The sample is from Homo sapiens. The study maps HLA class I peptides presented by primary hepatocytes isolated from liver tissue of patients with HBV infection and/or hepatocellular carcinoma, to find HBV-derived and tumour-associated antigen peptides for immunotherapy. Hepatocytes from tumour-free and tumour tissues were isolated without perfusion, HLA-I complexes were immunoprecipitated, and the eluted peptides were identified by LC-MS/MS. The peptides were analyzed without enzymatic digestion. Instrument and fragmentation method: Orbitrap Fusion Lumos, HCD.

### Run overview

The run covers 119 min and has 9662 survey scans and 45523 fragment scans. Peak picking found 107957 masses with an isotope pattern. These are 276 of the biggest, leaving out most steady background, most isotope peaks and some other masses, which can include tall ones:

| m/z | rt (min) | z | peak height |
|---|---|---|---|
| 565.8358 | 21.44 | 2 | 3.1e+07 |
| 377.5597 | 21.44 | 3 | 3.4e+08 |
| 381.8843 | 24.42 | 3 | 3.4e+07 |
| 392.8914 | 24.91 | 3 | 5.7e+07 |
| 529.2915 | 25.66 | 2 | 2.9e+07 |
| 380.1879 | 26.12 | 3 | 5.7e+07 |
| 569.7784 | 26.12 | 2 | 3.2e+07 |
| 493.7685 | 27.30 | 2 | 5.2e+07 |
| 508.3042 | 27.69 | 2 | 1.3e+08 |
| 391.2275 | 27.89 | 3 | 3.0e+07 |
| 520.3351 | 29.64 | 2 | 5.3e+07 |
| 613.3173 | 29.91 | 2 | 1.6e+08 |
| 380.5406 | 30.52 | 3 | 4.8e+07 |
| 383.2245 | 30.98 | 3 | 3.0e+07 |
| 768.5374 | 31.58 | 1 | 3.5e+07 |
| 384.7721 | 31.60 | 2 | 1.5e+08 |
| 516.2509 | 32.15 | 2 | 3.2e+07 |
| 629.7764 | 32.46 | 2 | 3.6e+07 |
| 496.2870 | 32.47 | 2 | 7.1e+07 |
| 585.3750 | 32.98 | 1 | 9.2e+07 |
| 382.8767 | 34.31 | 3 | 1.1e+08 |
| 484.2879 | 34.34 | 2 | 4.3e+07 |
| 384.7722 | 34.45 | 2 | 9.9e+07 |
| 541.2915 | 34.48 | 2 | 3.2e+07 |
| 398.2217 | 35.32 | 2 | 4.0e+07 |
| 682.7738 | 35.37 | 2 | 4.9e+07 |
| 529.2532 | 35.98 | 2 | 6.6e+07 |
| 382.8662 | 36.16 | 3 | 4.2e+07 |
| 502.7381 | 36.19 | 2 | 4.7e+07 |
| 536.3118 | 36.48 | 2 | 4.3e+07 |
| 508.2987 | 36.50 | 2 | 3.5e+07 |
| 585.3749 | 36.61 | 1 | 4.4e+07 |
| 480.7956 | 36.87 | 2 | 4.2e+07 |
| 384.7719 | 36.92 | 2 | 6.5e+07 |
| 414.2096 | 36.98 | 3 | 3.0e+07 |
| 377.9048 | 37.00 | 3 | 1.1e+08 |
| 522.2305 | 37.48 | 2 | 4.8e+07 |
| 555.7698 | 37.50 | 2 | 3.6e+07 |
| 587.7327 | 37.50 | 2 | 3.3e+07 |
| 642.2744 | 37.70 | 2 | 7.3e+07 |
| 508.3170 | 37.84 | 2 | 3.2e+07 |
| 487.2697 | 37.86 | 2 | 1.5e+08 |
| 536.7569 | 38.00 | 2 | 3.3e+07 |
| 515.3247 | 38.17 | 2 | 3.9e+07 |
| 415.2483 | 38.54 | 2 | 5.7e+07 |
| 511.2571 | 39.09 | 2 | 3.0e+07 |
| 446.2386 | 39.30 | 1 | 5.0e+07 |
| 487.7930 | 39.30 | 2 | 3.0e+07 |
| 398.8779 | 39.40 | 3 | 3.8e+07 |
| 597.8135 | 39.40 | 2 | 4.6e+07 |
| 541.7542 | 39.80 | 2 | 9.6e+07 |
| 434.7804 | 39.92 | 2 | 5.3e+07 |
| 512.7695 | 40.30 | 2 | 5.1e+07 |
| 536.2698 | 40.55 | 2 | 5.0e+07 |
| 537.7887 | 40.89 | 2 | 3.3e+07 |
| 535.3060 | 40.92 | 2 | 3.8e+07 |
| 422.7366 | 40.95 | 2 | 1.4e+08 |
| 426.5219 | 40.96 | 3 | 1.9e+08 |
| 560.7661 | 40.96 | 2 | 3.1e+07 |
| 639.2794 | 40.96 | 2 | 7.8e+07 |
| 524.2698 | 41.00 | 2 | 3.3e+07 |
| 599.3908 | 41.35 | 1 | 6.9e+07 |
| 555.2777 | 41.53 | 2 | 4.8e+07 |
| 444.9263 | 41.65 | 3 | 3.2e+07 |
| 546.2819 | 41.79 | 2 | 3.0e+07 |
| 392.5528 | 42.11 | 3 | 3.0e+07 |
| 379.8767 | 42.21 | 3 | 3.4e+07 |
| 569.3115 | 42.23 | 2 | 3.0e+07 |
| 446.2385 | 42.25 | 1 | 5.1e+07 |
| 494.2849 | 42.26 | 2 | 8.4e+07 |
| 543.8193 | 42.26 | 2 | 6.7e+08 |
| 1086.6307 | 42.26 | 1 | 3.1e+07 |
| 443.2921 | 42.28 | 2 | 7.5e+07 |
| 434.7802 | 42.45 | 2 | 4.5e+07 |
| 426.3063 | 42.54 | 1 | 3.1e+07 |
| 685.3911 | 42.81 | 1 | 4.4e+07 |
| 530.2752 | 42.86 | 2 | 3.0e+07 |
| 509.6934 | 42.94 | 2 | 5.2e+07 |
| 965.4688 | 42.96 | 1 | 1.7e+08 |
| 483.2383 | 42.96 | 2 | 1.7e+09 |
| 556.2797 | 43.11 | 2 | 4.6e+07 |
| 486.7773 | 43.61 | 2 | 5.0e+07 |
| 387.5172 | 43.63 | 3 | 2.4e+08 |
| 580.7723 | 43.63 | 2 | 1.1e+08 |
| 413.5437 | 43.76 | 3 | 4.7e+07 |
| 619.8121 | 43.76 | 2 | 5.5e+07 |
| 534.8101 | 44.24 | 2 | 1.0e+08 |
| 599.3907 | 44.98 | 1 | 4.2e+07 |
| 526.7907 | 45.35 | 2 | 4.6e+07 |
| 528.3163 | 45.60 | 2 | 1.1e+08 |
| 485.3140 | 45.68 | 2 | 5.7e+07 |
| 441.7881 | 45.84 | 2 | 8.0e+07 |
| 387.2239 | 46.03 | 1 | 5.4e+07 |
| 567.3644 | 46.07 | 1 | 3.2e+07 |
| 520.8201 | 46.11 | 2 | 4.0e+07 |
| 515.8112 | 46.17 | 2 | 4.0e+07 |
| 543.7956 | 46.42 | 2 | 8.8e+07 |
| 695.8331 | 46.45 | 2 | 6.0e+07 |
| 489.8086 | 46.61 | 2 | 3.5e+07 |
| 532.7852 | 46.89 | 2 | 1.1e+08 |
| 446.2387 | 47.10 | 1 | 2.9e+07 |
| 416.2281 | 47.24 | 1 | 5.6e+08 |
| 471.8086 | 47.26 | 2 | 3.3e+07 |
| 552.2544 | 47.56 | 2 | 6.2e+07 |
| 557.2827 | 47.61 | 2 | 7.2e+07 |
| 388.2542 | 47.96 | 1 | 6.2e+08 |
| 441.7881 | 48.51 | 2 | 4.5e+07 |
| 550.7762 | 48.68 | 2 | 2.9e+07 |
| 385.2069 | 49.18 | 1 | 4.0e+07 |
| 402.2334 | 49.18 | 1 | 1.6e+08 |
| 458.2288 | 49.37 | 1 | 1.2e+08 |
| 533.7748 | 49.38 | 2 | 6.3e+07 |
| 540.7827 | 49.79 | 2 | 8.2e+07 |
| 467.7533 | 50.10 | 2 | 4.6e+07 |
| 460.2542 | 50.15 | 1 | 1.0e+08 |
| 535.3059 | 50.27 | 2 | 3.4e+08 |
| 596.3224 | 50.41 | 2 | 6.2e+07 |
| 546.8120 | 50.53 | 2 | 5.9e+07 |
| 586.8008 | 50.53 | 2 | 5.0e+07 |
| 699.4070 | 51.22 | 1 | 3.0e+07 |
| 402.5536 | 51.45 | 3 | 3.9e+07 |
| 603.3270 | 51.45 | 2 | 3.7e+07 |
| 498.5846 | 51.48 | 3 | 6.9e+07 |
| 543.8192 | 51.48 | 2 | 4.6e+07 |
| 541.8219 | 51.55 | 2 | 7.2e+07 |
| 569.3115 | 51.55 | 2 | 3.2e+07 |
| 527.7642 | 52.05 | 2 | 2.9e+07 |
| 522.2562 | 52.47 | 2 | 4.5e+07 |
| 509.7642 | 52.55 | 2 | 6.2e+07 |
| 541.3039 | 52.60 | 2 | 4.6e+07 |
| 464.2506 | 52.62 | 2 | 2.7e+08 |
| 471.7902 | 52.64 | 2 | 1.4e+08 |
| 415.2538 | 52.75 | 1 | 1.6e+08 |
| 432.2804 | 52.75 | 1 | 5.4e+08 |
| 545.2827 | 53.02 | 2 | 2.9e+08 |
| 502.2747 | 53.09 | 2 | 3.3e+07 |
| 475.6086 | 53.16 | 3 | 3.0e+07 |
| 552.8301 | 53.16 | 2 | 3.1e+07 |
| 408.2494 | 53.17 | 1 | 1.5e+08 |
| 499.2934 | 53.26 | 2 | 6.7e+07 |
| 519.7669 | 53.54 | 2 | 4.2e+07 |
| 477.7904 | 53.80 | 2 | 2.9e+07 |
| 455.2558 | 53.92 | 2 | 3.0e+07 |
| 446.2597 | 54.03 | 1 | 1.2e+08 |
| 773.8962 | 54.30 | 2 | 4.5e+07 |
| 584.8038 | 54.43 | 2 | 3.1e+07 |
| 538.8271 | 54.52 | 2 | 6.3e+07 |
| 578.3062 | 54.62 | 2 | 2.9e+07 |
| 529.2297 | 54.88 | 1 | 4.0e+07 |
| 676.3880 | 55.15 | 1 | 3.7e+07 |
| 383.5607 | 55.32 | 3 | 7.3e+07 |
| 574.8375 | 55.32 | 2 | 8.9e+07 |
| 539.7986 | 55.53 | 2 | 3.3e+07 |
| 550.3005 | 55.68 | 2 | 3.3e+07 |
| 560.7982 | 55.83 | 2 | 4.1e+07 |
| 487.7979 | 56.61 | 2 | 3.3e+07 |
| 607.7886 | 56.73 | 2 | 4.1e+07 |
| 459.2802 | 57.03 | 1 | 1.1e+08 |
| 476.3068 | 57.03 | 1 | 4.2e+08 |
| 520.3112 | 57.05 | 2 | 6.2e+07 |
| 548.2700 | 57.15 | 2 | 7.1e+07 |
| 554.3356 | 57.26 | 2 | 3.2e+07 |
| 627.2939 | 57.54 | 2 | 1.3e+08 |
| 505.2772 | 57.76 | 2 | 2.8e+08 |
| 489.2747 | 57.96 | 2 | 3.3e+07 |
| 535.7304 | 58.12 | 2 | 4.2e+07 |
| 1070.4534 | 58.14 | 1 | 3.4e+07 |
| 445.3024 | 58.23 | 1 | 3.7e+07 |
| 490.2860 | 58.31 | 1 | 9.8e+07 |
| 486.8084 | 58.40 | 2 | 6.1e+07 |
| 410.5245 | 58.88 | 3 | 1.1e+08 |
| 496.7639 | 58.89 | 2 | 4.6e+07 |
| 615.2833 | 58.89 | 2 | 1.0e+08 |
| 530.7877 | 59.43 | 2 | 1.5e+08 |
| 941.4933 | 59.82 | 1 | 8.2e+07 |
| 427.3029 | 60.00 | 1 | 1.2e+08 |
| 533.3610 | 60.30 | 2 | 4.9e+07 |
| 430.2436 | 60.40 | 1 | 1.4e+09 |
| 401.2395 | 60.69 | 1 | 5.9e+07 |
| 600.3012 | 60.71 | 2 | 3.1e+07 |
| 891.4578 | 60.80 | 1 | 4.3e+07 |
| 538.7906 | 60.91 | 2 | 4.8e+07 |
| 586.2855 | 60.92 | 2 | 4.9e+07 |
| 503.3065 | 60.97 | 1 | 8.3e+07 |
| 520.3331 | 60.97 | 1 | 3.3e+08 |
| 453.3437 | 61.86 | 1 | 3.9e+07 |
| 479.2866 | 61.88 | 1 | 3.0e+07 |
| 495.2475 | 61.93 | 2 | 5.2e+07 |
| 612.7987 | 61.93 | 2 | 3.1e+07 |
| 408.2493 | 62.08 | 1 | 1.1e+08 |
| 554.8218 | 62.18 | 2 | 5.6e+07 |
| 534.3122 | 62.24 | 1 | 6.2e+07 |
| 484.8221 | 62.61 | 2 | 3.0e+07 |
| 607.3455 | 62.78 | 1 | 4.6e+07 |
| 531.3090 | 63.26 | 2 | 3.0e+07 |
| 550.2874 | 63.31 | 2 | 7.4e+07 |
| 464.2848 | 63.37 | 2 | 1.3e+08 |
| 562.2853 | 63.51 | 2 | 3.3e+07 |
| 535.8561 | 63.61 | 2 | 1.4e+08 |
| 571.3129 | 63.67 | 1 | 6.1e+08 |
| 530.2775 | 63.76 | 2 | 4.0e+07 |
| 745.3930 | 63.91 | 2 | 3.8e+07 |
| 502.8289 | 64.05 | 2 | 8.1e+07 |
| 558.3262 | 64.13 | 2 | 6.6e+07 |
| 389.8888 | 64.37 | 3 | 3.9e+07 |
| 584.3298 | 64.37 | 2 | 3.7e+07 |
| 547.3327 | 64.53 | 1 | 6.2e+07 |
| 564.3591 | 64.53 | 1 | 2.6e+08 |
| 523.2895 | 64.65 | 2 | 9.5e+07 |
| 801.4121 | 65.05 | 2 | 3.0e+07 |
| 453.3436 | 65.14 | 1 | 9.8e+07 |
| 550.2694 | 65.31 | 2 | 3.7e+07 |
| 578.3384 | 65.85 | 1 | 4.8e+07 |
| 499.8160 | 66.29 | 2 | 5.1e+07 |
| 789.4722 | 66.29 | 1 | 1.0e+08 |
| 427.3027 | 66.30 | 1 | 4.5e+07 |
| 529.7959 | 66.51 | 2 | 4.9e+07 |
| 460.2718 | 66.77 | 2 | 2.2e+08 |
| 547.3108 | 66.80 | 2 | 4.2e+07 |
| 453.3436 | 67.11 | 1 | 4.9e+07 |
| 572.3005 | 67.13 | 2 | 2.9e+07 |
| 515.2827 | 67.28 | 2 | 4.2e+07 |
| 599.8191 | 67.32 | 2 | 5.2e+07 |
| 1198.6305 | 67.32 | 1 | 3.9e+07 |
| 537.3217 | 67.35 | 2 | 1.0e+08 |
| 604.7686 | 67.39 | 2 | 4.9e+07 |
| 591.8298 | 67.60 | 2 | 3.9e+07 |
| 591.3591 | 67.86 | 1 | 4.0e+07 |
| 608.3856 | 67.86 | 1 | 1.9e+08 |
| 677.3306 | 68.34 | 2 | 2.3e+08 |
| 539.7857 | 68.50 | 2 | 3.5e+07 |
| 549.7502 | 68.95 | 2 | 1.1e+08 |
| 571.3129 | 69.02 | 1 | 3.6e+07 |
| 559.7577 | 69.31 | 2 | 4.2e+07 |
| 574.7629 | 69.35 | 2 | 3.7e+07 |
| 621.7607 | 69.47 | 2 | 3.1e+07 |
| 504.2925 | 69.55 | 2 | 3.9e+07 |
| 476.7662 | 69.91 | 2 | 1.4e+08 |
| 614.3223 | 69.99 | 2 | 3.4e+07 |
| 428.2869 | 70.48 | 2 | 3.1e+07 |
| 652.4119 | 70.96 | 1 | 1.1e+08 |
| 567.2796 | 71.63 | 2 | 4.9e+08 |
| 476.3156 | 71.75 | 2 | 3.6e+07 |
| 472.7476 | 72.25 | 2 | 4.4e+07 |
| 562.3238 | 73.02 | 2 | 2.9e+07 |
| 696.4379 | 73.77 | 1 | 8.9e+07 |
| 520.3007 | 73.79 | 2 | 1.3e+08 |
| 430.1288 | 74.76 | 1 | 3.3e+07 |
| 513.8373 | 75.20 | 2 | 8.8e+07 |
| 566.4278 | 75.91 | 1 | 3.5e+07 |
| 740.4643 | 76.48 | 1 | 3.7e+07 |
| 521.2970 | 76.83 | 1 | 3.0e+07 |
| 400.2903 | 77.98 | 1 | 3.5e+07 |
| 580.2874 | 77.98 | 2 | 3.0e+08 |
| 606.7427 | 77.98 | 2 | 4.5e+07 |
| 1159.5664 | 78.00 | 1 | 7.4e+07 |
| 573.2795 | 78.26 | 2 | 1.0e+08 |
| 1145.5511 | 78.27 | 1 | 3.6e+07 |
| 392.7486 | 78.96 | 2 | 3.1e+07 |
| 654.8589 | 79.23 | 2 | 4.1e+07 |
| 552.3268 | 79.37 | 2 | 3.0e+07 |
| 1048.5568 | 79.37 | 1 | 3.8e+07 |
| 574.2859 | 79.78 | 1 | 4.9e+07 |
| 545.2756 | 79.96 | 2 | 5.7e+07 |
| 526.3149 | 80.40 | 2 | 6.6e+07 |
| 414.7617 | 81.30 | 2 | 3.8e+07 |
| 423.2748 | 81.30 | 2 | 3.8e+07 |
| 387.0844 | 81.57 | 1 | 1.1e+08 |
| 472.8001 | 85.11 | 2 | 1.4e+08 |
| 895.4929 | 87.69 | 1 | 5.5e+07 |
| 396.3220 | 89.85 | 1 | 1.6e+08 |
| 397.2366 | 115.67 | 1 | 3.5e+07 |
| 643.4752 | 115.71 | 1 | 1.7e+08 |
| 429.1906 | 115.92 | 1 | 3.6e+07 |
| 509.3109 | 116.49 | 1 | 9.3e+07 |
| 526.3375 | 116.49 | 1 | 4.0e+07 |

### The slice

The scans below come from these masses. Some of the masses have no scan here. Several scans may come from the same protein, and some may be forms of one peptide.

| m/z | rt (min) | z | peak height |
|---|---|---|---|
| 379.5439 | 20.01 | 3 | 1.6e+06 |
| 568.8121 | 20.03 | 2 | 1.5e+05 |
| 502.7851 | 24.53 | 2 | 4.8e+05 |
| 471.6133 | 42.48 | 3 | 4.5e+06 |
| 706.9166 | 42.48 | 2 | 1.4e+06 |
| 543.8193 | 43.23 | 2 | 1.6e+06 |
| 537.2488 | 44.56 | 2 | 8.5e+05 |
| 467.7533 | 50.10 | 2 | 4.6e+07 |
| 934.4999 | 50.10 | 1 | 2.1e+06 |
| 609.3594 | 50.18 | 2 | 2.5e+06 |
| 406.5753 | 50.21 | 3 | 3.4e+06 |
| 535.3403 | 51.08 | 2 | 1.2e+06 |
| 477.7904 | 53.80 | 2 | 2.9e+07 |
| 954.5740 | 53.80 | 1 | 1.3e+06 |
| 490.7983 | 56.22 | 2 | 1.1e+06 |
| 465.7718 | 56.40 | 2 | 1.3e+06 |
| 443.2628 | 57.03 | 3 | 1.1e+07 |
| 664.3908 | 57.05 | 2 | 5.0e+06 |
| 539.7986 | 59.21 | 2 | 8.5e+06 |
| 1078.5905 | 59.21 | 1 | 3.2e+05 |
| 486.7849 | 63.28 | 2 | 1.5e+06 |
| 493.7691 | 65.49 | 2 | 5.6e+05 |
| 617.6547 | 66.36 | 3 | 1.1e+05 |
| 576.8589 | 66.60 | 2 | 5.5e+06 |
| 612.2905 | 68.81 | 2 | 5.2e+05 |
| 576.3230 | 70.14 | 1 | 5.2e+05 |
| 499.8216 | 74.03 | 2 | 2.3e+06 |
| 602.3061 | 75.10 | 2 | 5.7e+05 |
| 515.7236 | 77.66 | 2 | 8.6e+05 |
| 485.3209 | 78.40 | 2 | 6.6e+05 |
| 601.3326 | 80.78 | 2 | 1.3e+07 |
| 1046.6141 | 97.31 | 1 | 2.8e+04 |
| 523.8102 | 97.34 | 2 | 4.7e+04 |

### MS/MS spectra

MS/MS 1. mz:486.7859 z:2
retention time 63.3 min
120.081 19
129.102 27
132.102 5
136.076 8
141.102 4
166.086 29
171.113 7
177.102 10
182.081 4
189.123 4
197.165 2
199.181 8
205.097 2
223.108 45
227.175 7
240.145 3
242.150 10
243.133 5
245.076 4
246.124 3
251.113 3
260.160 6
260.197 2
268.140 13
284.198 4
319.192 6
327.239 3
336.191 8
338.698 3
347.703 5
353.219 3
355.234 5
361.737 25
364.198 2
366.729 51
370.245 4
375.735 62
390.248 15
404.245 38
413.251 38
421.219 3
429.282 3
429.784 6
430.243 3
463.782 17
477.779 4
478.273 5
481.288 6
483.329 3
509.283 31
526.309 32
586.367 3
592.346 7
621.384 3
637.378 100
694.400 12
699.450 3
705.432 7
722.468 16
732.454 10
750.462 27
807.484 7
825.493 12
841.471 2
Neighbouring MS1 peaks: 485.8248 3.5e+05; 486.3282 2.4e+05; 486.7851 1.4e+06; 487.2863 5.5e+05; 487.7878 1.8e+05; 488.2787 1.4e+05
Identified fragments: y1 (166.086) | y2 (223.108) | y3 (336.191) | y6 (592.346) | y7 (705.432) | y7^2+ (353.219) | b2 (268.140) | b5 (509.283) | b6 (637.378) | b6^2+ (319.192) | b7 (750.462) | b7^2+ (375.735) | b8 (807.484) | b8^2+ (404.245) | y2-H2O (205.097) | b2-NH3 (251.113) | b3-NH3 (364.198) | b4-NH3 (421.219) | b7-H2O (732.454) | b7-H2O^2+ (366.729) | a2 (240.145) | a5 (481.288) | a7 (722.468) | parent-H2O^2+ (477.779) | parent-NH3^2+ (478.273) | internal-LG (171.113) | internal-LGA (242.150) | internal-LGAK (370.245) | imm(F) (120.081)
Best hit: (pyro)-QRLGAKLGF (confident, 99%)
Source protein: V-type proton ATPase 116 kDa subunit a 2 (ATP6V0A2, Q9Y487)

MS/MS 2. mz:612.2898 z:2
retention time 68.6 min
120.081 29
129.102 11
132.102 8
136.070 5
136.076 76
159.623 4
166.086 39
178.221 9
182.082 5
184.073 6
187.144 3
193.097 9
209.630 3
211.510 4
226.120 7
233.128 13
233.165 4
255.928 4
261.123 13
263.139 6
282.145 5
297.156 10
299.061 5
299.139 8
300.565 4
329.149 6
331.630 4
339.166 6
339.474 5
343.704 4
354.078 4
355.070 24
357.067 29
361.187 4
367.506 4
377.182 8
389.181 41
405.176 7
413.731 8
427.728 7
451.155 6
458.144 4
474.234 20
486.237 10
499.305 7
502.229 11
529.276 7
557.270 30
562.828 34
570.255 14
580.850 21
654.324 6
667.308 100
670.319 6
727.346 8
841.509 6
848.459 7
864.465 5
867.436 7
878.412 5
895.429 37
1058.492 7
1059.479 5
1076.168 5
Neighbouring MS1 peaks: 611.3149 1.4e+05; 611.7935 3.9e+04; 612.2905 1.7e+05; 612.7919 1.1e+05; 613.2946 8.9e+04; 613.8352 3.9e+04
Identified fragments: y1 (166.086) | y2 (329.149) | y5 (570.255) | y6 (667.308) | b2 (261.123) | b3 (389.181) | b4 (486.237) | b5 (557.270) | b6 (654.324) | b9 (895.429) | b10 (1058.492) | b9-NH3 (878.412) | a2 (233.128) | a3 (361.187) | a5 (529.276) | a9 (867.436) | internal-QP (226.120) | internal-PPS (282.145) | internal-QPA (297.156) | internal-PPSG (339.166) | internal-PSGY (405.176) | internal-PPSGY (502.229) | imm(F) (120.081) | imm(Y) (136.076)
Best hit: PYQPAPPSGYF (confident, 99%)
Source protein: Polyadenylate-binding protein 1 (PABPC1, P11940)

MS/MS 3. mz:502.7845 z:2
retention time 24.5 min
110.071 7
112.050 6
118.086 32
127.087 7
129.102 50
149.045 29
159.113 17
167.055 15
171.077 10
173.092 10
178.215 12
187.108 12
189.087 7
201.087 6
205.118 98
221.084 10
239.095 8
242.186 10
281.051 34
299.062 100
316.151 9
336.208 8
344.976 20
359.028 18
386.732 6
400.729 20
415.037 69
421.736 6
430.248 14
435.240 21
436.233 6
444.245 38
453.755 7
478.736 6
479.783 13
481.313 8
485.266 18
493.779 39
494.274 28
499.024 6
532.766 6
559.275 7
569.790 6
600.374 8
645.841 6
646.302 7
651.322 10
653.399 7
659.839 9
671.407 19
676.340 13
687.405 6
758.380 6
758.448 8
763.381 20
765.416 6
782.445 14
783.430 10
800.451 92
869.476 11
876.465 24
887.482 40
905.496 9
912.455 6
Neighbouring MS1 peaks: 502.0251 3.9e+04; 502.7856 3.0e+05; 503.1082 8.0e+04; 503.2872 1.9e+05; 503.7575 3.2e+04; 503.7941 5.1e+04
Identified fragments: y1 (118.086) | y2 (205.118) | y7 (763.381) | y8 (876.465) | b2 (242.186) | b5 (600.374) | b6 (671.407) | b6^2+ (336.208) | b7 (800.451) | b7^2+ (400.729) | b8 (887.482) | b8^2+ (444.245) | y2-H2O (187.108) | y3-H2O (316.151) | b4-H2O (481.313) | b6-H2O (653.399) | b7-H2O (782.445) | b7-NH3 (783.430) | b8-H2O (869.476) | b8-H2O^2+ (435.240) | parent-H2O^2+ (493.779) | parent-NH3^2+ (494.274) | internal-TA (173.092) | internal-AE (201.087)
Best hit: KLKETAESV (confident, 99%)
Source protein: Heat shock 70 kDa protein 4 (HSPA4, P34932)

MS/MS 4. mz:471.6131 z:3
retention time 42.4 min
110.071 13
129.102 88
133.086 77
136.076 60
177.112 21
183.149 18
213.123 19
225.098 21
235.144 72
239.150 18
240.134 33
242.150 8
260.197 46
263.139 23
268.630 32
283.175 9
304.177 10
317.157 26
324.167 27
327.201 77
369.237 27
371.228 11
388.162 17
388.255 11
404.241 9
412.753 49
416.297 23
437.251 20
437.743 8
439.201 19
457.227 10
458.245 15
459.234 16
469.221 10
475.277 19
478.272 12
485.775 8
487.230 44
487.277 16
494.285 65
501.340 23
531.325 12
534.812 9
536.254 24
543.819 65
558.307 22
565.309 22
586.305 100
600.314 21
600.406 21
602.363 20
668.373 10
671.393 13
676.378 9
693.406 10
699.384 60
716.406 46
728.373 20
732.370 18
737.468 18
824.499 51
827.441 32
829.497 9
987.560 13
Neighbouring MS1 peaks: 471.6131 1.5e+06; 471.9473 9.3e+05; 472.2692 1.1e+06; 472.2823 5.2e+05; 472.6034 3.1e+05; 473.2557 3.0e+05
Identified fragments: y2 (260.197) | y3 (388.255) | y4 (501.340) | y5 (600.406) | y6 (737.468) | y6^2+ (369.237) | y7 (824.499) | y7^2+ (412.753) | y8 (987.560) | y8^2+ (494.285) | y9^2+ (543.819) | y12^2+ (671.393) | b4 (327.201) | y3-NH3 (371.228) | y7-NH3^2+ (404.241) | y8-NH3^2+ (485.775) | y9-H2O^2+ (534.812) | internal-AAV (242.150) | internal-SHV (324.167) | internal-YSH (388.162) | internal-SHVI (437.251) | internal-VYSH (487.230) | imm(H) (110.071) | imm(Y) (136.076)
Best hit: ALAAVYSHVIQKL (confident, 99%)
Source protein: L-serine dehydratase/L-threonine deaminase (SDS, P20132)

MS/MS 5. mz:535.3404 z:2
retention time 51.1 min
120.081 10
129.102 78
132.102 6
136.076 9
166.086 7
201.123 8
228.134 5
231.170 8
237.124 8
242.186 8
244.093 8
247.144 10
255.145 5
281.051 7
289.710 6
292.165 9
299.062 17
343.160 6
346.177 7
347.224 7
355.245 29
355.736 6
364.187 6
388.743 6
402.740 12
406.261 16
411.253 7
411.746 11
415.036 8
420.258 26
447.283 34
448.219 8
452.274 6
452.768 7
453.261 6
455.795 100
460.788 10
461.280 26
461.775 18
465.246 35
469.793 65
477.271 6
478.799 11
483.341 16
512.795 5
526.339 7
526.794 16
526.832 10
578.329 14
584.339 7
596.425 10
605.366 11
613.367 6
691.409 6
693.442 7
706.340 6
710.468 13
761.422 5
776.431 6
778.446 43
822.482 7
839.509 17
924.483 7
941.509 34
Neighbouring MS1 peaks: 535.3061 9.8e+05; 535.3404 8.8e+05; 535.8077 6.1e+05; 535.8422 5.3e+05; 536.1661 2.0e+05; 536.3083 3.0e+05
Identified fragments: y1 (132.102) | y2 (231.170) | b3 (355.245) | b4 (483.341) | b5 (596.425) | b6 (710.468) | b6^2+ (355.736) | b7 (839.509) | b7^2+ (420.258) | b8^2+ (469.793) | b5-H2O^2+ (289.710) | b6-NH3 (693.442) | b6-NH3^2+ (347.224) | b7-NH3 (822.482) | b7-H2O^2+ (411.253) | b7-NH3^2+ (411.746) | b8-H2O^2+ (460.788) | b8-NH3^2+ (461.280) | parent-H2O^2+ (526.339) | parent-NH3^2+ (526.832) | internal-NEV (343.160)
Best hit: RVVKLNEVI (confident, 99%)
Source protein: S-adenosylhomocysteine hydrolase-like protein 1 (AHCYL1, O43865)
Likely also present: KYSLIKGNF (2+, m/z 535.31): y1 (166.086) | b2 (292.165) | y4 (465.246) | y5 (578.329) | b5 (605.366) | y6 (691.409) | y7 (778.446) | y8 (941.509)

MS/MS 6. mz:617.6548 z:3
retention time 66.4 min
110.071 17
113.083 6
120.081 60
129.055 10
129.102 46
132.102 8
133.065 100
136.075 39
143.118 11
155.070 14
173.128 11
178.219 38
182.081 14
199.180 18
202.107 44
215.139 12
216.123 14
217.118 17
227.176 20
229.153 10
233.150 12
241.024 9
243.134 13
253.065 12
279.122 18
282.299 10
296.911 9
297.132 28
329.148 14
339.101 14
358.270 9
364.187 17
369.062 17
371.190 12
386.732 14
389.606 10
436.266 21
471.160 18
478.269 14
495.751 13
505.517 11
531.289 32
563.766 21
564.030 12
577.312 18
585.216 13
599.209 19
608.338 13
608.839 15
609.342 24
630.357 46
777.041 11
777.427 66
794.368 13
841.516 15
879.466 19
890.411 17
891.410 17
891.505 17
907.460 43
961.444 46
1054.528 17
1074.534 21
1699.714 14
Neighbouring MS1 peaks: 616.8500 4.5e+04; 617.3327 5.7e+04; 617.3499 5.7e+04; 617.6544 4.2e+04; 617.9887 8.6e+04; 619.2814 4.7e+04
Identified fragments: y1 (132.102) | y4 (531.289) | y5 (630.357) | y6 (777.427) | b8 (890.411) | b9 (961.444) | b10 (1074.534) | imm(F) (120.081) | b8 isotope (891.410)
Best hit: KDEISTTDAIFVQRDL (fairly confident, 90%)
Source protein: Plasminogen activator inhibitor 1 (SERPINE1, P05121)

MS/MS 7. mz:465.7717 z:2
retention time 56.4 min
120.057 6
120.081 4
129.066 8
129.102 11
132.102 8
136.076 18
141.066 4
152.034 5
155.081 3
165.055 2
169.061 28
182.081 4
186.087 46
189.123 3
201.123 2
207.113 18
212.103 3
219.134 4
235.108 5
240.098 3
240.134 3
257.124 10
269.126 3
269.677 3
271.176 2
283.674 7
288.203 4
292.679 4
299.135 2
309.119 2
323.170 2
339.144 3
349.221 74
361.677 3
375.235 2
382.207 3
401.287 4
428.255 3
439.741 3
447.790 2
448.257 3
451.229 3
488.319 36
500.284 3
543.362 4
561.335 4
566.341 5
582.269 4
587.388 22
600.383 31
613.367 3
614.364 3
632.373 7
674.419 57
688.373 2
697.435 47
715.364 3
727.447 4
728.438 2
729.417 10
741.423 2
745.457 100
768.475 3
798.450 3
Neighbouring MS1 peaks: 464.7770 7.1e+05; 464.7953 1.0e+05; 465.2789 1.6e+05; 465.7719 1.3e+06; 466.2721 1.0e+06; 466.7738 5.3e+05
Identified fragments: y1 (132.102) | y2 (288.203) | y3 (401.287) | y4 (488.319) | y5 (587.388) | y6 (674.419) | y7 (745.457) | b2 (186.087) | b3 (257.124) | y2-NH3 (271.176) | y7-H2O (727.447) | y8-H2O^2+ (428.255) | b2-NH3 (169.061) | b3-NH3 (240.098) | internal-SL (201.123)
Best hit: GQASVSLRL (confident, 99%)
Source protein: Zinc finger protein 324A (ZNF324, O75467)

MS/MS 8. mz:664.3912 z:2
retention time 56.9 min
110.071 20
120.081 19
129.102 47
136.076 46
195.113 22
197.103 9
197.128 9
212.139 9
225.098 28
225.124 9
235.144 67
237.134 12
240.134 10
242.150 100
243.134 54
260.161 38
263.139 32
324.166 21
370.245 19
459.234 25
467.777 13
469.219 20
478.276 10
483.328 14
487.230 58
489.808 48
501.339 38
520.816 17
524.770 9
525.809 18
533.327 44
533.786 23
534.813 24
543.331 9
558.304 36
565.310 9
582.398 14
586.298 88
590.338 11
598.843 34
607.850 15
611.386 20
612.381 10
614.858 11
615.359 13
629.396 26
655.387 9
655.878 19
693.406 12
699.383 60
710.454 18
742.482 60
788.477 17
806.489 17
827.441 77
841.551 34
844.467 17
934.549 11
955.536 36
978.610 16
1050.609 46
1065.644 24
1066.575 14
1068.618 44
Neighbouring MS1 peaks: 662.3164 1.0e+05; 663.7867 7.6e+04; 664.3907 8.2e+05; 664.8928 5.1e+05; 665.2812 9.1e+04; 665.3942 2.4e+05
Identified fragments: y2 (260.161) | y4 (501.339) | y5 (629.396) | y6 (742.482) | y7 (841.551) | y8 (978.610) | y8^2+ (489.808) | y9 (1065.644) | y9^2+ (533.327) | y10^2+ (614.858) | b2 (263.139) | b4 (487.230) | b5 (586.298) | b6 (699.383) | b7 (827.441) | b8 (955.536) | b8^2+ (478.276) | b9 (1068.618) | b9^2+ (534.813) | b10^2+ (598.843) | y2-H2O (242.150) | y2-NH3 (243.134) | y4-H2O (483.328) | b4-H2O (469.219) | b9-H2O (1050.609) | b9-H2O^2+ (525.809) | a2 (235.144) | a4 (459.234) | a5 (558.304) | parent-H2O^2+ (655.387) | parent-NH3^2+ (655.878) | internal-SH-CO (197.103) | internal-SH (225.098) | internal-HV (237.134) | internal-SHV (324.166) | internal-IQK (370.245) | imm(H) (110.071) | imm(Y) (136.076) | y10^2+ isotope (615.359)
Best hit: VYSHVIQKLQL (confident, 99%)
Source protein: L-serine dehydratase/L-threonine deaminase (SDS, P20132)

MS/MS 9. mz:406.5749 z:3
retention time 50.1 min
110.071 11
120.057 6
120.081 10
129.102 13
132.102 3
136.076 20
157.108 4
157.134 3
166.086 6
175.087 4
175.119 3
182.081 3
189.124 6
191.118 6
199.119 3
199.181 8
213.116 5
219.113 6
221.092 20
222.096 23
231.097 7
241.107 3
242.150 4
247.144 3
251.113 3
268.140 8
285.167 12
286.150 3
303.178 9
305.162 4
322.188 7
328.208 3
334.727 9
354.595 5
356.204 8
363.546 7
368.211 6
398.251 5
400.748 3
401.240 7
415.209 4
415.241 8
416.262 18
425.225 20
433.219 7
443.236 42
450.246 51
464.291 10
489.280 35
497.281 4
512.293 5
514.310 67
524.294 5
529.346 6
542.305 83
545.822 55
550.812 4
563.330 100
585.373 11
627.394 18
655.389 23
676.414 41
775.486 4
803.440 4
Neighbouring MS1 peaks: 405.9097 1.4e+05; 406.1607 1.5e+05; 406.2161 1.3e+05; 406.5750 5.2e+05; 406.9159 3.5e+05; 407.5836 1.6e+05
Identified fragments: y1 (166.086) | y2 (322.188) | y3 (450.246) | y4 (563.330) | y5 (676.414) | y6 (775.486) | b2 (285.167) | b3 (356.204) | b4 (443.236) | b5 (542.305) | b6 (655.389) | y2-NH3 (305.162) | y3-NH3 (433.219) | b2-NH3 (268.140) | b4-H2O (425.225) | b4-H2O^2+ (213.116) | b5-H2O (524.294) | a3 (328.208) | a4 (415.241) | a5 (514.310) | a6 (627.394) | internal-IQ (242.150) | internal-IQR (398.251) | imm(F) (120.081)
Best hit: RQASVIIQRF (confident, 99%)
Source protein: Unconventional myosin-IXa (MYO9A, B2RTY4)

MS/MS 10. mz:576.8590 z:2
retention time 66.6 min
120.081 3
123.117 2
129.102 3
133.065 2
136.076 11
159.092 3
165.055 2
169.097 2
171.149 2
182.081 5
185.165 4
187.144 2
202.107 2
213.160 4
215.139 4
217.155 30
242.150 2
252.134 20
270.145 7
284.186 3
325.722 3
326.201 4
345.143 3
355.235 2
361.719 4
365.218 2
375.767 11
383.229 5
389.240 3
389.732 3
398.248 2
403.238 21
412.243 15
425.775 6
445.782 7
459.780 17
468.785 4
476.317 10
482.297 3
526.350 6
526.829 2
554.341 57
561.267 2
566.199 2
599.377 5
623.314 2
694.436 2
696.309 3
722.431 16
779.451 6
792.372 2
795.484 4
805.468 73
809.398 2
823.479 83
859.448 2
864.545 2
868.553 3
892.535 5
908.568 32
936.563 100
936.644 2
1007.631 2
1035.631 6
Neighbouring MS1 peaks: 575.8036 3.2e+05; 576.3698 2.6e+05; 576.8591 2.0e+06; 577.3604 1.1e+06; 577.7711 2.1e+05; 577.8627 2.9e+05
Identified fragments: y2 (217.155) | y6 (599.377) | y9 (868.553) | b3 (398.248) | b5 (554.341) | b6^2+ (326.201) | b7 (722.431) | b7^2+ (361.719) | b8 (823.479) | b8^2+ (412.243) | b9 (936.563) | b9^2+ (468.785) | b10 (1035.631) | b8-H2O (805.468) | b8-H2O^2+ (403.238) | b9-H2O^2+ (459.780) | a7 (694.436) | a8 (795.484) | a9 (908.568) | a10 (1007.631) | internal-PA (169.097) | internal-IV-CO (185.165) | internal-TI-CO (187.144) | internal-IV (213.160) | internal-TI (215.139) | internal-QL (242.150) | internal-PAT-H2O (252.134) | internal-PAT (270.145) | internal-PATI (383.229) | internal-PATIV (482.297)
Best hit: RQLGVPATIVV (confident, 99%)
Source protein: L-serine dehydratase/L-threonine deaminase (SDS, P20132)

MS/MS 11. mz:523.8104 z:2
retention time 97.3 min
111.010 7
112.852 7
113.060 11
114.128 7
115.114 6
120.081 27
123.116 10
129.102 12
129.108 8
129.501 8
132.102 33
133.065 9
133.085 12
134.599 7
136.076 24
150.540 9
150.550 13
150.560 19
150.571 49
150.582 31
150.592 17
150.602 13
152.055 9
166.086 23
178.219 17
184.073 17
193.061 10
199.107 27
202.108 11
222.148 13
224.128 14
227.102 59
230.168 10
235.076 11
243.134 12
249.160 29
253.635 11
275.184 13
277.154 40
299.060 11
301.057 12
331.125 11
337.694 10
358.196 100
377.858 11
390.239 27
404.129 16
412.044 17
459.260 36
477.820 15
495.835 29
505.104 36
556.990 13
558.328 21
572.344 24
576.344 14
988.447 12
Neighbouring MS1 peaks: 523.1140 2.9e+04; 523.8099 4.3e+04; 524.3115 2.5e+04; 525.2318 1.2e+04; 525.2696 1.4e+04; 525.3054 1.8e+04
Identified fragments: y1 (132.102) | y3 (358.196) | b2 (277.154) | b3 (390.239) | b5 (576.344) | y2-H2O (243.134) | b5-H2O (558.328) | a2 (249.160) | imm(Y) (136.076)
Best hit: IYLVSIPEL (confident, 99%)
Source protein: V-type proton ATPase 116 kDa subunit a 2 (ATP6V0A2, Q9Y487)

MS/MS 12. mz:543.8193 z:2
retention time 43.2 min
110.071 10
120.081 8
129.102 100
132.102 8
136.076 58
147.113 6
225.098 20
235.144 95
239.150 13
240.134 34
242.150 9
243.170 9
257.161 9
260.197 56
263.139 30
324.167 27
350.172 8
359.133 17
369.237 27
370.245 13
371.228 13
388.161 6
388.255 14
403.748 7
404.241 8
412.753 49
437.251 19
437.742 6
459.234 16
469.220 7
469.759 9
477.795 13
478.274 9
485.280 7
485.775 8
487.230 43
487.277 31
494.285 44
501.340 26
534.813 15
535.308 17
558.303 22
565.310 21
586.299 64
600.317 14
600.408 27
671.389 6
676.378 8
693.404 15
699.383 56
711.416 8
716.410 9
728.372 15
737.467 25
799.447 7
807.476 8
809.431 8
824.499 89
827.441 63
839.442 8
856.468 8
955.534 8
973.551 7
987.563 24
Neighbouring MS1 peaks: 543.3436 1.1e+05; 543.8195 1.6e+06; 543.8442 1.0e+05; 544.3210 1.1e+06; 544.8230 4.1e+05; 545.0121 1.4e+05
Relative to scan 8, the neutral mass is about 241.14 Da lighter. Recurring here: that scan's b2, b4, b5, b6, b7, b8 and b8^2+. Shifted by that mass: that scan's y4 to 260.197 (y2 here), y5 to 388.255 (y3 here), y6 to 501.340 (y4 here), y7 to 600.408 (y5 here), y8 to 737.467 (y6 here).
Identified fragments: y1 (132.102) | y2 (260.197) | y3 (388.255) | y4 (501.340) | y5 (600.408) | y6 (737.467) | y6^2+ (369.237) | y7 (824.499) | y7^2+ (412.753) | y8 (987.563) | y8^2+ (494.285) | b2 (263.139) | b3 (350.172) | b4 (487.230) | b5 (586.299) | b6 (699.383) | b7 (827.441) | b8 (955.534) | b8^2+ (478.274) | y2-NH3 (243.170) | y3-H2O (370.245) | y3-NH3 (371.228) | y7-NH3 (807.476) | y7-H2O^2+ (403.748) | y7-NH3^2+ (404.241) | y8-H2O^2+ (485.280) | y8-NH3^2+ (485.775) | b4-H2O (469.220) | b7-H2O (809.431) | b8-NH3^2+ (469.759) | a2 (235.144) | a4 (459.234) | a5 (558.303) | a6 (671.389) | a7 (799.447) | parent-H2O^2+ (534.813) | parent-NH3^2+ (535.308) | internal-SH (225.098) | internal-IQ (242.150) | internal-QK (257.161) | internal-SHV (324.167) | internal-YSH (388.161) | internal-SHVI (437.251) | imm(H) (110.071) | imm(Y) (136.076)
Best hit: VYSHVIQKL (confident, 99%)
Source protein: L-serine dehydratase/L-threonine deaminase (SDS, P20132)

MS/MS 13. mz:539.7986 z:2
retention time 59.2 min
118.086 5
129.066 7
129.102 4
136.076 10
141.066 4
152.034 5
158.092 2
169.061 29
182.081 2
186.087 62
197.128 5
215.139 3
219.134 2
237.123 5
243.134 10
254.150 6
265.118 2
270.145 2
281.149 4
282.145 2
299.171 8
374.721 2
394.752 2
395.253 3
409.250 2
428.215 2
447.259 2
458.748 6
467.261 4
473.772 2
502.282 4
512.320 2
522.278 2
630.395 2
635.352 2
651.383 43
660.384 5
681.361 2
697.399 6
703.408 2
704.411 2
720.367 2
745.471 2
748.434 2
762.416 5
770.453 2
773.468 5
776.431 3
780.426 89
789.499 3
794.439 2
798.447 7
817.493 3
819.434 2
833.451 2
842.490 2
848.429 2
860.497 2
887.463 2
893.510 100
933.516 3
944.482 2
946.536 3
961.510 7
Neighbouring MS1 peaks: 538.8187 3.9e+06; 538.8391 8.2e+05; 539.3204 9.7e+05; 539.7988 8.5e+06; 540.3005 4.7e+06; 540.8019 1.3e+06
Identified fragments: y1 (118.086) | y2 (281.149) | y5 (651.383) | y6 (780.426) | y7 (893.510) | y7^2+ (447.259) | b2 (186.087) | b3 (299.171) | b4 (428.215) | b6 (697.399) | b7 (798.447) | b8 (961.510) | y6-H2O (762.416) | y8-H2O^2+ (502.282) | b2-NH3 (169.061) | b3-NH3 (282.145) | b8-NH3 (944.482) | a2 (158.092) | a7 (770.453) | a8 (933.516) | internal-IE-CO (215.139) | internal-TY-CO (237.123) | internal-IE (243.134) | internal-TY (265.118) | internal-IELR (512.320) | imm(Y) (136.076)
Best hit: GQIELRTYV (confident, 99%)
Source protein: Endonuclease G, mitochondrial (ENDOG, Q14249)

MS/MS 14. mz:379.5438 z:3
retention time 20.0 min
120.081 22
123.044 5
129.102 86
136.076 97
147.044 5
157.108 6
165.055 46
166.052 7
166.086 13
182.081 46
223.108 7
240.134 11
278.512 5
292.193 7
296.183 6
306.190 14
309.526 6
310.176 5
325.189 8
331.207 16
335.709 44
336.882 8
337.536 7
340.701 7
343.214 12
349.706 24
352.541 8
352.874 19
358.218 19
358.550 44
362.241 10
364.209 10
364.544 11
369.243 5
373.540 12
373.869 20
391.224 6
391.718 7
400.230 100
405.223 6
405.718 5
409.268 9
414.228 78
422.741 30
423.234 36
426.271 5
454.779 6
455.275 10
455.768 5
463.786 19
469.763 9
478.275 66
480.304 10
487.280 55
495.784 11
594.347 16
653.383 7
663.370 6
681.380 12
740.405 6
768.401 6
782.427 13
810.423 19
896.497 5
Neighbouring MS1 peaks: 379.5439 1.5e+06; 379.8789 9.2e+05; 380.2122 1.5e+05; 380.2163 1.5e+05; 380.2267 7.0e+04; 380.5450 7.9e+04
Identified fragments: y1 (182.081) | y2 (310.176) | b2^2+ (157.108) | b5^2+ (306.190) | b6^2+ (349.706) | b7^2+ (414.228) | b8^2+ (478.275) | b2-NH3 (296.183) | b3-NH3 (409.268) | b4-NH3 (480.304) | b5-NH3 (594.347) | b6-NH3 (681.380) | b6-H2O^2+ (340.701) | b7-NH3 (810.423) | b7-H2O^2+ (405.223) | b7-NH3^2+ (405.718) | b8-NH3^2+ (469.763) | parent-H2O^3+ (373.540) | parent-NH3^3+ (373.869) | internal-RLAN (455.275) | imm(Y) (136.076)
Best hit: RRLANSEKY (confident, 99%)
Source protein: Lysine-specific demethylase 4B (KDM4B, O94953)

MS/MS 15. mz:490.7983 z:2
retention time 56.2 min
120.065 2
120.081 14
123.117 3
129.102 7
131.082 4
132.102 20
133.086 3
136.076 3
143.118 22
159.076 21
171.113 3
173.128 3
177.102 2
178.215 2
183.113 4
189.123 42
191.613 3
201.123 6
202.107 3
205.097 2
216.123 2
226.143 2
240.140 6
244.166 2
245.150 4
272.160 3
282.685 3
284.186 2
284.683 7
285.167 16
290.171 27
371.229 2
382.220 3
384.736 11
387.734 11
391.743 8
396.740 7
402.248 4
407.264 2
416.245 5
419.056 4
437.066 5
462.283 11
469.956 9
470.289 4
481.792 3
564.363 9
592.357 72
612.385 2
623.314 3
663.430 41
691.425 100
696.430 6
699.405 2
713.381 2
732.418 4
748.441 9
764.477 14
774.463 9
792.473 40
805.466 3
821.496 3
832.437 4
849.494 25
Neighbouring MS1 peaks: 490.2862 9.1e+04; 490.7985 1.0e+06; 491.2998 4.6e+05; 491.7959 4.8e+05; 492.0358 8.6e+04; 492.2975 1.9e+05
Identified fragments: y1 (132.102) | y2 (189.123) | y3 (290.171) | y7 (696.430) | b2 (285.167) | b3 (382.220) | b4^2+ (240.140) | b5 (592.357) | b6 (691.425) | b7 (792.473) | b7^2+ (396.740) | b8 (849.494) | y2-H2O (171.113) | y3-H2O (272.160) | y4-H2O (371.229) | b7-H2O (774.463) | b7-H2O^2+ (387.734) | b8-H2O^2+ (416.245) | a5 (564.363) | a6 (663.430) | a7 (764.477) | a8 (821.496) | parent-H2O^2+ (481.792) | internal-TG-CO (131.082) | internal-TG (159.076) | internal-VT-CO (173.128) | internal-VT-H2O (183.113) | internal-VT (201.123) | internal-PPLV (407.264)
Best hit: RQPPLVTGI (confident, 99%)
Source protein: Exocyst complex component 2 (EXOC2, Q96KP1)

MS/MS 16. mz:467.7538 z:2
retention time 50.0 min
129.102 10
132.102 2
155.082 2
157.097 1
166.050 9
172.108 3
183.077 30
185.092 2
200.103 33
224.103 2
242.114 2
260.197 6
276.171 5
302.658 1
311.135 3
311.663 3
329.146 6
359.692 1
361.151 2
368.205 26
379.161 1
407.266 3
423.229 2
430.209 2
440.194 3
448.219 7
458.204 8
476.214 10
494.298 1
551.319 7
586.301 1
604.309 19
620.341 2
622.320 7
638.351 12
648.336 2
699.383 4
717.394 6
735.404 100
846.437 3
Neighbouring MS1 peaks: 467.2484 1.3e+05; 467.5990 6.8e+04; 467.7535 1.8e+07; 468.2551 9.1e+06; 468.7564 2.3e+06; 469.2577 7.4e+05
Identified fragments: y1 (132.102) | y2 (260.197) | y3 (407.266) | y4 (494.298) | y5 (551.319) | y6 (638.351) | y7 (735.404) | y7^2+ (368.205) | b2 (200.103) | y6-H2O (620.341) | y7-H2O (717.394) | y7-NH3^2+ (359.692) | y8-NH3 (846.437) | y8-H2O^2+ (423.229) | b2-NH3 (183.077) | a2 (172.108) | internal-PS-CO (157.097) | internal-PS (185.092) | internal-PSG-H2O (224.103) | internal-PSG (242.114) | internal-FK (276.171) | internal-PSGS (329.146) | internal-SGSF (379.161) | internal-PSGSF (476.214) | internal-PSGSFK (604.309)
Best hit: AQPSGSFKI (confident, 99%)
Source protein: L-serine dehydratase/L-threonine deaminase (SDS, P20132)

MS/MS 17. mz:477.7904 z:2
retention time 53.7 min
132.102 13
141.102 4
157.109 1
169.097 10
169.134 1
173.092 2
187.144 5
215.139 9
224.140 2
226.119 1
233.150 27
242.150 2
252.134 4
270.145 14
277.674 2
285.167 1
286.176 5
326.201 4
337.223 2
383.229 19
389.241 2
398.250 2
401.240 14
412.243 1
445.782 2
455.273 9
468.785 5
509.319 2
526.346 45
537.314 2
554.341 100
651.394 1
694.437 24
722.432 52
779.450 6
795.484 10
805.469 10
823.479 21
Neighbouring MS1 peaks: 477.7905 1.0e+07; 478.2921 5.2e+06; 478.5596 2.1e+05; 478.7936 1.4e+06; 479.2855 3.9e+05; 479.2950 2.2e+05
Relative to scan 10, the neutral mass is about 198.14 Da lighter. The peaks in common include that scan's b3, b5, b6^2+, b7, b8 and b8^2+. Moved by the same mass: that scan's y6 to 401.240 (y4 here).
Identified fragments: y1 (132.102) | y2 (233.150) | y4 (401.240) | b2 (285.167) | b3 (398.250) | b4 (455.273) | b5 (554.341) | b5^2+ (277.674) | b6 (651.394) | b6^2+ (326.201) | b7 (722.432) | b8 (823.479) | b8^2+ (412.243) | y2-H2O (215.139) | y3-H2O (286.176) | y4-H2O (383.229) | b5-NH3 (537.314) | b8-H2O (805.469) | a5 (526.346) | a7 (694.437) | a8 (795.484) | parent-H2O^2+ (468.785) | internal-PA-CO (141.102) | internal-PA (169.097) | internal-AT (173.092) | internal-QL (242.150) | internal-PAT-H2O (252.134) | internal-PAT (270.145)
Best hit: RQLGVPATI (confident, 99%)
Source protein: L-serine dehydratase/L-threonine deaminase (SDS, P20132)

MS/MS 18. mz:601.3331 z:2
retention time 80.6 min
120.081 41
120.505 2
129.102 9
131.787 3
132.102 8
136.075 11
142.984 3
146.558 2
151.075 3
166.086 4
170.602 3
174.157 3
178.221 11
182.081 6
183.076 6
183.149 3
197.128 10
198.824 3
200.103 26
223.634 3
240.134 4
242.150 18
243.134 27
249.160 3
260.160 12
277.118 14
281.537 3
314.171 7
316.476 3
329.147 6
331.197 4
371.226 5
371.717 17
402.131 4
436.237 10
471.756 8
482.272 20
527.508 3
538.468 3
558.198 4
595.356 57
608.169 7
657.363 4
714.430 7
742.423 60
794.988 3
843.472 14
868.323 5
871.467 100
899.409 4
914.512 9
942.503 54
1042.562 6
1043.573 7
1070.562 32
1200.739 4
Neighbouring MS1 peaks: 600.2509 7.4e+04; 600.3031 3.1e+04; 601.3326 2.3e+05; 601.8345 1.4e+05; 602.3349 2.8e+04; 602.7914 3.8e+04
Identified fragments: y1 (132.102) | y2 (260.160) | y3 (331.197) | b4 (482.272) | b5 (595.356) | b6 (742.423) | b6^2+ (371.717) | b7 (871.467) | b7^2+ (436.237) | b8 (942.503) | b8^2+ (471.756) | b9 (1070.562) | y2-H2O (242.150) | y2-NH3 (243.134) | y3-NH3 (314.171) | a6 (714.430) | a7 (843.472) | a8 (914.512) | a9 (1042.562) | internal-AQ (200.103) | internal-FE (277.118) | internal-EAQ (329.147) | imm(F) (120.081) | a9 isotope (1043.573)
Best hit: RLPDIFEAQI (confident, 99%)
Source protein: Keratin, type II cytoskeletal 7 (KRT7, P08729) (or a close relative)

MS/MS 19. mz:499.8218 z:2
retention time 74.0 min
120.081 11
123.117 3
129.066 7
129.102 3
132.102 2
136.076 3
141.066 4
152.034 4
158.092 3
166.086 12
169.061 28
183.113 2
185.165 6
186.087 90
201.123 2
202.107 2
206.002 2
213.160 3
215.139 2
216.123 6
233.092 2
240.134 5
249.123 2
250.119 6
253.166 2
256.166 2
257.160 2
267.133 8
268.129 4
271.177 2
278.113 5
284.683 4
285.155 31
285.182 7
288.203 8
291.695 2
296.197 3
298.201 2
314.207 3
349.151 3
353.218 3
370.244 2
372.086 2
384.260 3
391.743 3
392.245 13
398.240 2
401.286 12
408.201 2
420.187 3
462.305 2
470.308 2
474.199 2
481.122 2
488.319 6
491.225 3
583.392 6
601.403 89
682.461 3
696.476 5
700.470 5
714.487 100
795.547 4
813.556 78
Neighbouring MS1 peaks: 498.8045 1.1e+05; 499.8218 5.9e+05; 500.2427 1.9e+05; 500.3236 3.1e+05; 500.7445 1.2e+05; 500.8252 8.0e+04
Identified fragments: y1 (132.102) | y2 (288.203) | y3 (401.286) | y5 (601.403) | y6 (714.487) | y7 (813.556) | b2 (186.087) | b3 (285.155) | b4 (398.240) | y2-NH3 (271.177) | y3-NH3 (384.260) | y5-H2O (583.392) | y6-H2O (696.476) | y7-H2O (795.547) | y8-H2O^2+ (462.305) | b2-NH3 (169.061) | b3-NH3 (268.129) | a2 (158.092) | a3 (257.160) | a4 (370.244) | internal-TV-H2O (183.113) | internal-VL-CO (185.165) | internal-TV (201.123) | internal-VL (213.160) | internal-LT (215.139) | internal-VLT-H2O (296.197) | internal-VLT (314.207) | internal-TVLR (470.308)
Best hit: GQVLTVLRI (fairly confident, 95%)
Source protein: Transmembrane protein 268 (TMEM268, Q5VZI3)

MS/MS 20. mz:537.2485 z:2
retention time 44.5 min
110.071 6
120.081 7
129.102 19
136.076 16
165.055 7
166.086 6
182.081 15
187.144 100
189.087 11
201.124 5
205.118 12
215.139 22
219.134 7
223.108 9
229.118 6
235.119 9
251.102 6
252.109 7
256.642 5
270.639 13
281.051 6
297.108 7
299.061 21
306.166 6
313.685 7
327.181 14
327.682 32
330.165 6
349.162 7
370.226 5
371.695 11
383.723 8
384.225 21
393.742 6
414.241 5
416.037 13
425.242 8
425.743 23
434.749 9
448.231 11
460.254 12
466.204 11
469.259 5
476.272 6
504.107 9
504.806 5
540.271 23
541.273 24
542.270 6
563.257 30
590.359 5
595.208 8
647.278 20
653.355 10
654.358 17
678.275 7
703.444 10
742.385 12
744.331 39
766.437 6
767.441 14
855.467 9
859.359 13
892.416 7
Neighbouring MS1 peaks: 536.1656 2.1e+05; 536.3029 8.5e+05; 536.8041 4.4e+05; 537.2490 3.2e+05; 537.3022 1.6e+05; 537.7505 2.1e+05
Identified fragments: y1 (182.081) | y2 (297.108) | y5 (647.278) | y6 (744.331) | y7 (859.359) | b2 (215.139) | b3 (330.165) | b8 (892.416) | a2 (187.144) | internal-PHN (349.162) | internal-PHNV (448.231) | internal-HNVD (466.204) | internal-PHNVD (563.257) | imm(H) (110.071) | imm(Y) (136.076)
Best hit: TLDPHNVDY (confident, 99%)
Source protein: Alkaline phosphatase, tissue-nonspecific isozyme (ALPL, P05186)

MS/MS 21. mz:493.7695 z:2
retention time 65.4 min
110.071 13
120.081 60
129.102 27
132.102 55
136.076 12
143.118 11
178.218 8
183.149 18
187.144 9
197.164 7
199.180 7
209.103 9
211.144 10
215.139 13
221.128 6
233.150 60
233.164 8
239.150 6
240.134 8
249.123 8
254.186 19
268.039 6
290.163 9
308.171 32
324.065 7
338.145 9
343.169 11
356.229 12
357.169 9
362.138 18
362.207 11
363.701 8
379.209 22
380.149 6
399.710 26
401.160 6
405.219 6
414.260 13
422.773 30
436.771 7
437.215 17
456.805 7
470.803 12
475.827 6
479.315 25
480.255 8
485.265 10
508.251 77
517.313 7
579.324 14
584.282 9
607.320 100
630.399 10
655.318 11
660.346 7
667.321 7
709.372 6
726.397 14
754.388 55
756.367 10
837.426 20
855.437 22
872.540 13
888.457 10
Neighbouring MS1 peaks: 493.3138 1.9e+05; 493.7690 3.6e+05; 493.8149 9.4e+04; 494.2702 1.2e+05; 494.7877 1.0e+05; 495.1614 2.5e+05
Identified fragments: y1 (132.102) | y2 (233.150) | b3 (308.171) | b4 (379.209) | b5 (508.251) | b6 (607.320) | b7 (754.388) | b8 (855.437) | y2-H2O (215.139) | y3-H2O (362.207) | y7-H2O^2+ (399.710) | b3-H2O (290.163) | b8-H2O (837.426) | a2 (143.118) | a5 (480.255) | a6 (579.324) | a7 (726.397) | internal-HA (209.103) | internal-FT-CO (221.128) | internal-FT (249.123) | internal-HAE (338.145) | internal-VHAE (437.215) | imm(H) (110.071) | imm(F) (120.081)
Best hit: AVHAEVFTI (confident, 99%)
Source protein: Exocyst complex component 2 (EXOC2, Q96KP1)

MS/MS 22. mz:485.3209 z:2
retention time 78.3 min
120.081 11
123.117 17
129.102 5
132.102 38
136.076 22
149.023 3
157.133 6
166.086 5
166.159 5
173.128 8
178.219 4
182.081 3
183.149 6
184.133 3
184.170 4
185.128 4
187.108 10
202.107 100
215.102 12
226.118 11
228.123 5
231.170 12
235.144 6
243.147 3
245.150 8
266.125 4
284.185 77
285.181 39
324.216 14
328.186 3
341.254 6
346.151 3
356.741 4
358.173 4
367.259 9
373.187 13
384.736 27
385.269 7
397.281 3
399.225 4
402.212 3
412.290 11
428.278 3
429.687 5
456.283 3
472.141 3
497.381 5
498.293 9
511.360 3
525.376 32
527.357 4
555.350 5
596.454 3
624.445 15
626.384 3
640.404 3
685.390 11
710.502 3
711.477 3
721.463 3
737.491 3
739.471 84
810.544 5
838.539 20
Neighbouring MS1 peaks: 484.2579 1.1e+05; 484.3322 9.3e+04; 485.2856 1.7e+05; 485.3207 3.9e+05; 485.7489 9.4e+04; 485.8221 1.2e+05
Identified fragments: y1 (132.102) | y2 (231.170) | b3 (341.254) | b4 (412.290) | b5 (525.376) | b6 (624.445) | b7 (739.471) | b8 (838.539) | y3-H2O (328.186) | b7-H2O (721.463) | a5 (497.381) | a7 (711.477) | a8 (810.544) | internal-LVAI (397.281) | internal-AIVD (399.225)
Best hit: KLVAIVDVI (confident, 99%)
Source protein: Large ribosomal subunit protein eL14 (RPL14, P50914)

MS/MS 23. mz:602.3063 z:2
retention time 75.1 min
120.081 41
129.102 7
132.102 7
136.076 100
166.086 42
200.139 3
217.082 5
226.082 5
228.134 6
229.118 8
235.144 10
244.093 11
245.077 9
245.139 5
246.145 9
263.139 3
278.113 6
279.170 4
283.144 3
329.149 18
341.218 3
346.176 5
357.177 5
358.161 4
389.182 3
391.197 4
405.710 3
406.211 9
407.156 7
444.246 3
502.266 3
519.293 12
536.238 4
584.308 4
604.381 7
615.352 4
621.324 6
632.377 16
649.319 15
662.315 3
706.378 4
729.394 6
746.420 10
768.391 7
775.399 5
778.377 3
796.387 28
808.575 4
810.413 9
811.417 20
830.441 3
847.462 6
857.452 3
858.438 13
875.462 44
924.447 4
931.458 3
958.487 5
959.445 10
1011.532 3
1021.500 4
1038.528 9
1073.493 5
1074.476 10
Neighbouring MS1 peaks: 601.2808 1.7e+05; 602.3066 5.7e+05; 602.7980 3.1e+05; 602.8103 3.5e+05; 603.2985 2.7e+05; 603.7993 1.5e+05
Identified fragments: y1 (166.086) | y2 (329.149) | b3 (406.211) | b4 (519.293) | b5 (632.377) | b6 (746.420) | b7 (875.462) | b8 (1038.528) | b3-NH3 (389.182) | b4-NH3 (502.266) | b5-NH3 (615.352) | b6-NH3 (729.394) | b7-H2O (857.452) | b7-NH3 (858.438) | b8-NH3 (1021.500) | a5 (604.381) | a7 (847.462) | internal-NL-CO (200.139) | internal-NE-H2O (226.082) | internal-NL (228.134) | internal-NE (244.093) | internal-YN (278.113) | internal-NLI (341.218) | internal-INE (357.177) | internal-YNL (391.197) | internal-NEY (407.156) | imm(F) (120.081) | imm(Y) (136.076)
Best hit: KYNLINEYF (confident, 99%)
Source protein: Heparan sulfate 2-O-sulfotransferase 1 (HS2ST1, Q7LGA3)

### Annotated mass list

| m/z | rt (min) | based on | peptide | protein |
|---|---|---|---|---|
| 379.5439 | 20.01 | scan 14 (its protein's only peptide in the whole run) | RRLANSEKY | KDM4B (rests on one peptide) |
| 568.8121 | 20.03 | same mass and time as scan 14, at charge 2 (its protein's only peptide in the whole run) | RRLANSEKY | KDM4B (rests on one peptide) |
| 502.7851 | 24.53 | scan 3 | KLKETAESV | HSPA4 |
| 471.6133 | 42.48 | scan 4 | ALAAVYSHVIQKL | SDS |
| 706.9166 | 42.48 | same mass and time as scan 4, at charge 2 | ALAAVYSHVIQKL | SDS |
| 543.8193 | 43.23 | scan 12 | VYSHVIQKL | SDS |
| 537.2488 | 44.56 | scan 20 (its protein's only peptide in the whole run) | TLDPHNVDY | ALPL (rests on one peptide) |
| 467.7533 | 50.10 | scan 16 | AQPSGSFKI | SDS |
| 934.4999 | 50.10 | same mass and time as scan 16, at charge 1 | AQPSGSFKI | SDS |
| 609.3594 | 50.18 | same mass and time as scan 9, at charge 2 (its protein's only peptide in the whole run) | RQASVIIQRF | MYO9A (rests on one peptide) |
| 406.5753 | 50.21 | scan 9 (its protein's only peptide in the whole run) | RQASVIIQRF | MYO9A (rests on one peptide) |
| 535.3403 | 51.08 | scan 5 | RVVKLNEVI | AHCYL1 |
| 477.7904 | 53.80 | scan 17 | RQLGVPATI | SDS |
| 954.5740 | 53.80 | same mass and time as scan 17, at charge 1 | RQLGVPATI | SDS |
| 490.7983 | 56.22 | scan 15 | RQPPLVTGI | EXOC2 |
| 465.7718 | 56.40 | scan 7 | GQASVSLRL | ZNF324 |
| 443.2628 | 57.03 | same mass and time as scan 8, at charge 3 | VYSHVIQKLQL | SDS |
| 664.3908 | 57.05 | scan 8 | VYSHVIQKLQL | SDS |
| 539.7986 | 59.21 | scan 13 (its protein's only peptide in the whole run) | GQIELRTYV | ENDOG (rests on one peptide) |
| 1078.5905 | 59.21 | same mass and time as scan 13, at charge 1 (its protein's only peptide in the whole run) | GQIELRTYV | ENDOG (rests on one peptide) |
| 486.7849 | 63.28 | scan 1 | (pyro)-QRLGAKLGF | ATP6V0A2 |
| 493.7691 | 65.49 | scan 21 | AVHAEVFTI | EXOC2 |
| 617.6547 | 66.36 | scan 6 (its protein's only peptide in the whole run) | KDEISTTDAIFVQRDL | SERPINE1 (rests on one peptide) |
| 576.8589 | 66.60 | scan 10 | RQLGVPATIVV | SDS |
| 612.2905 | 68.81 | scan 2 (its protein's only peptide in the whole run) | PYQPAPPSGYF | PABPC1 (rests on one peptide) |
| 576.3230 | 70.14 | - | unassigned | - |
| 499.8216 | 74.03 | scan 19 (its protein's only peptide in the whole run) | GQVLTVLRI | TMEM268 (rests on one peptide) |
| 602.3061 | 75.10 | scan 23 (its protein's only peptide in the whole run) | KYNLINEYF | HS2ST1 (rests on one peptide) |
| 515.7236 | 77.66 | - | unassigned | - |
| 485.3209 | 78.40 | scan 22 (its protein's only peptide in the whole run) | KLVAIVDVI | RPL14 (rests on one peptide) |
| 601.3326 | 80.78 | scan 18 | RLPDIFEAQI | KRT7 (or a close relative) |
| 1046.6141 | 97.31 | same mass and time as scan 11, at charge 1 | IYLVSIPEL | ATP6V0A2 |
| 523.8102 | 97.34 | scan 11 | IYLVSIPEL | ATP6V0A2 |

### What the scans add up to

- Scans 1 and 11: 2 peptides of V-type proton ATPase 116 kDa subunit a 2 (ATP6V0A2, Q9Y487). These scans cover residues 167-175 and 583-591 of its 856 residues.
- Scans 4, 8, 10, 12, 16 and 17: 6 peptides of L-serine dehydratase/L-threonine deaminase (SDS, P20132). These scans cover residues 34-42, 77-87 and 273-287 of its 328 residues.
- Scans 15 and 21: 2 peptides of Exocyst complex component 2 (EXOC2, Q96KP1). These scans cover residues 5-13 and 808-816 of its 924 residues.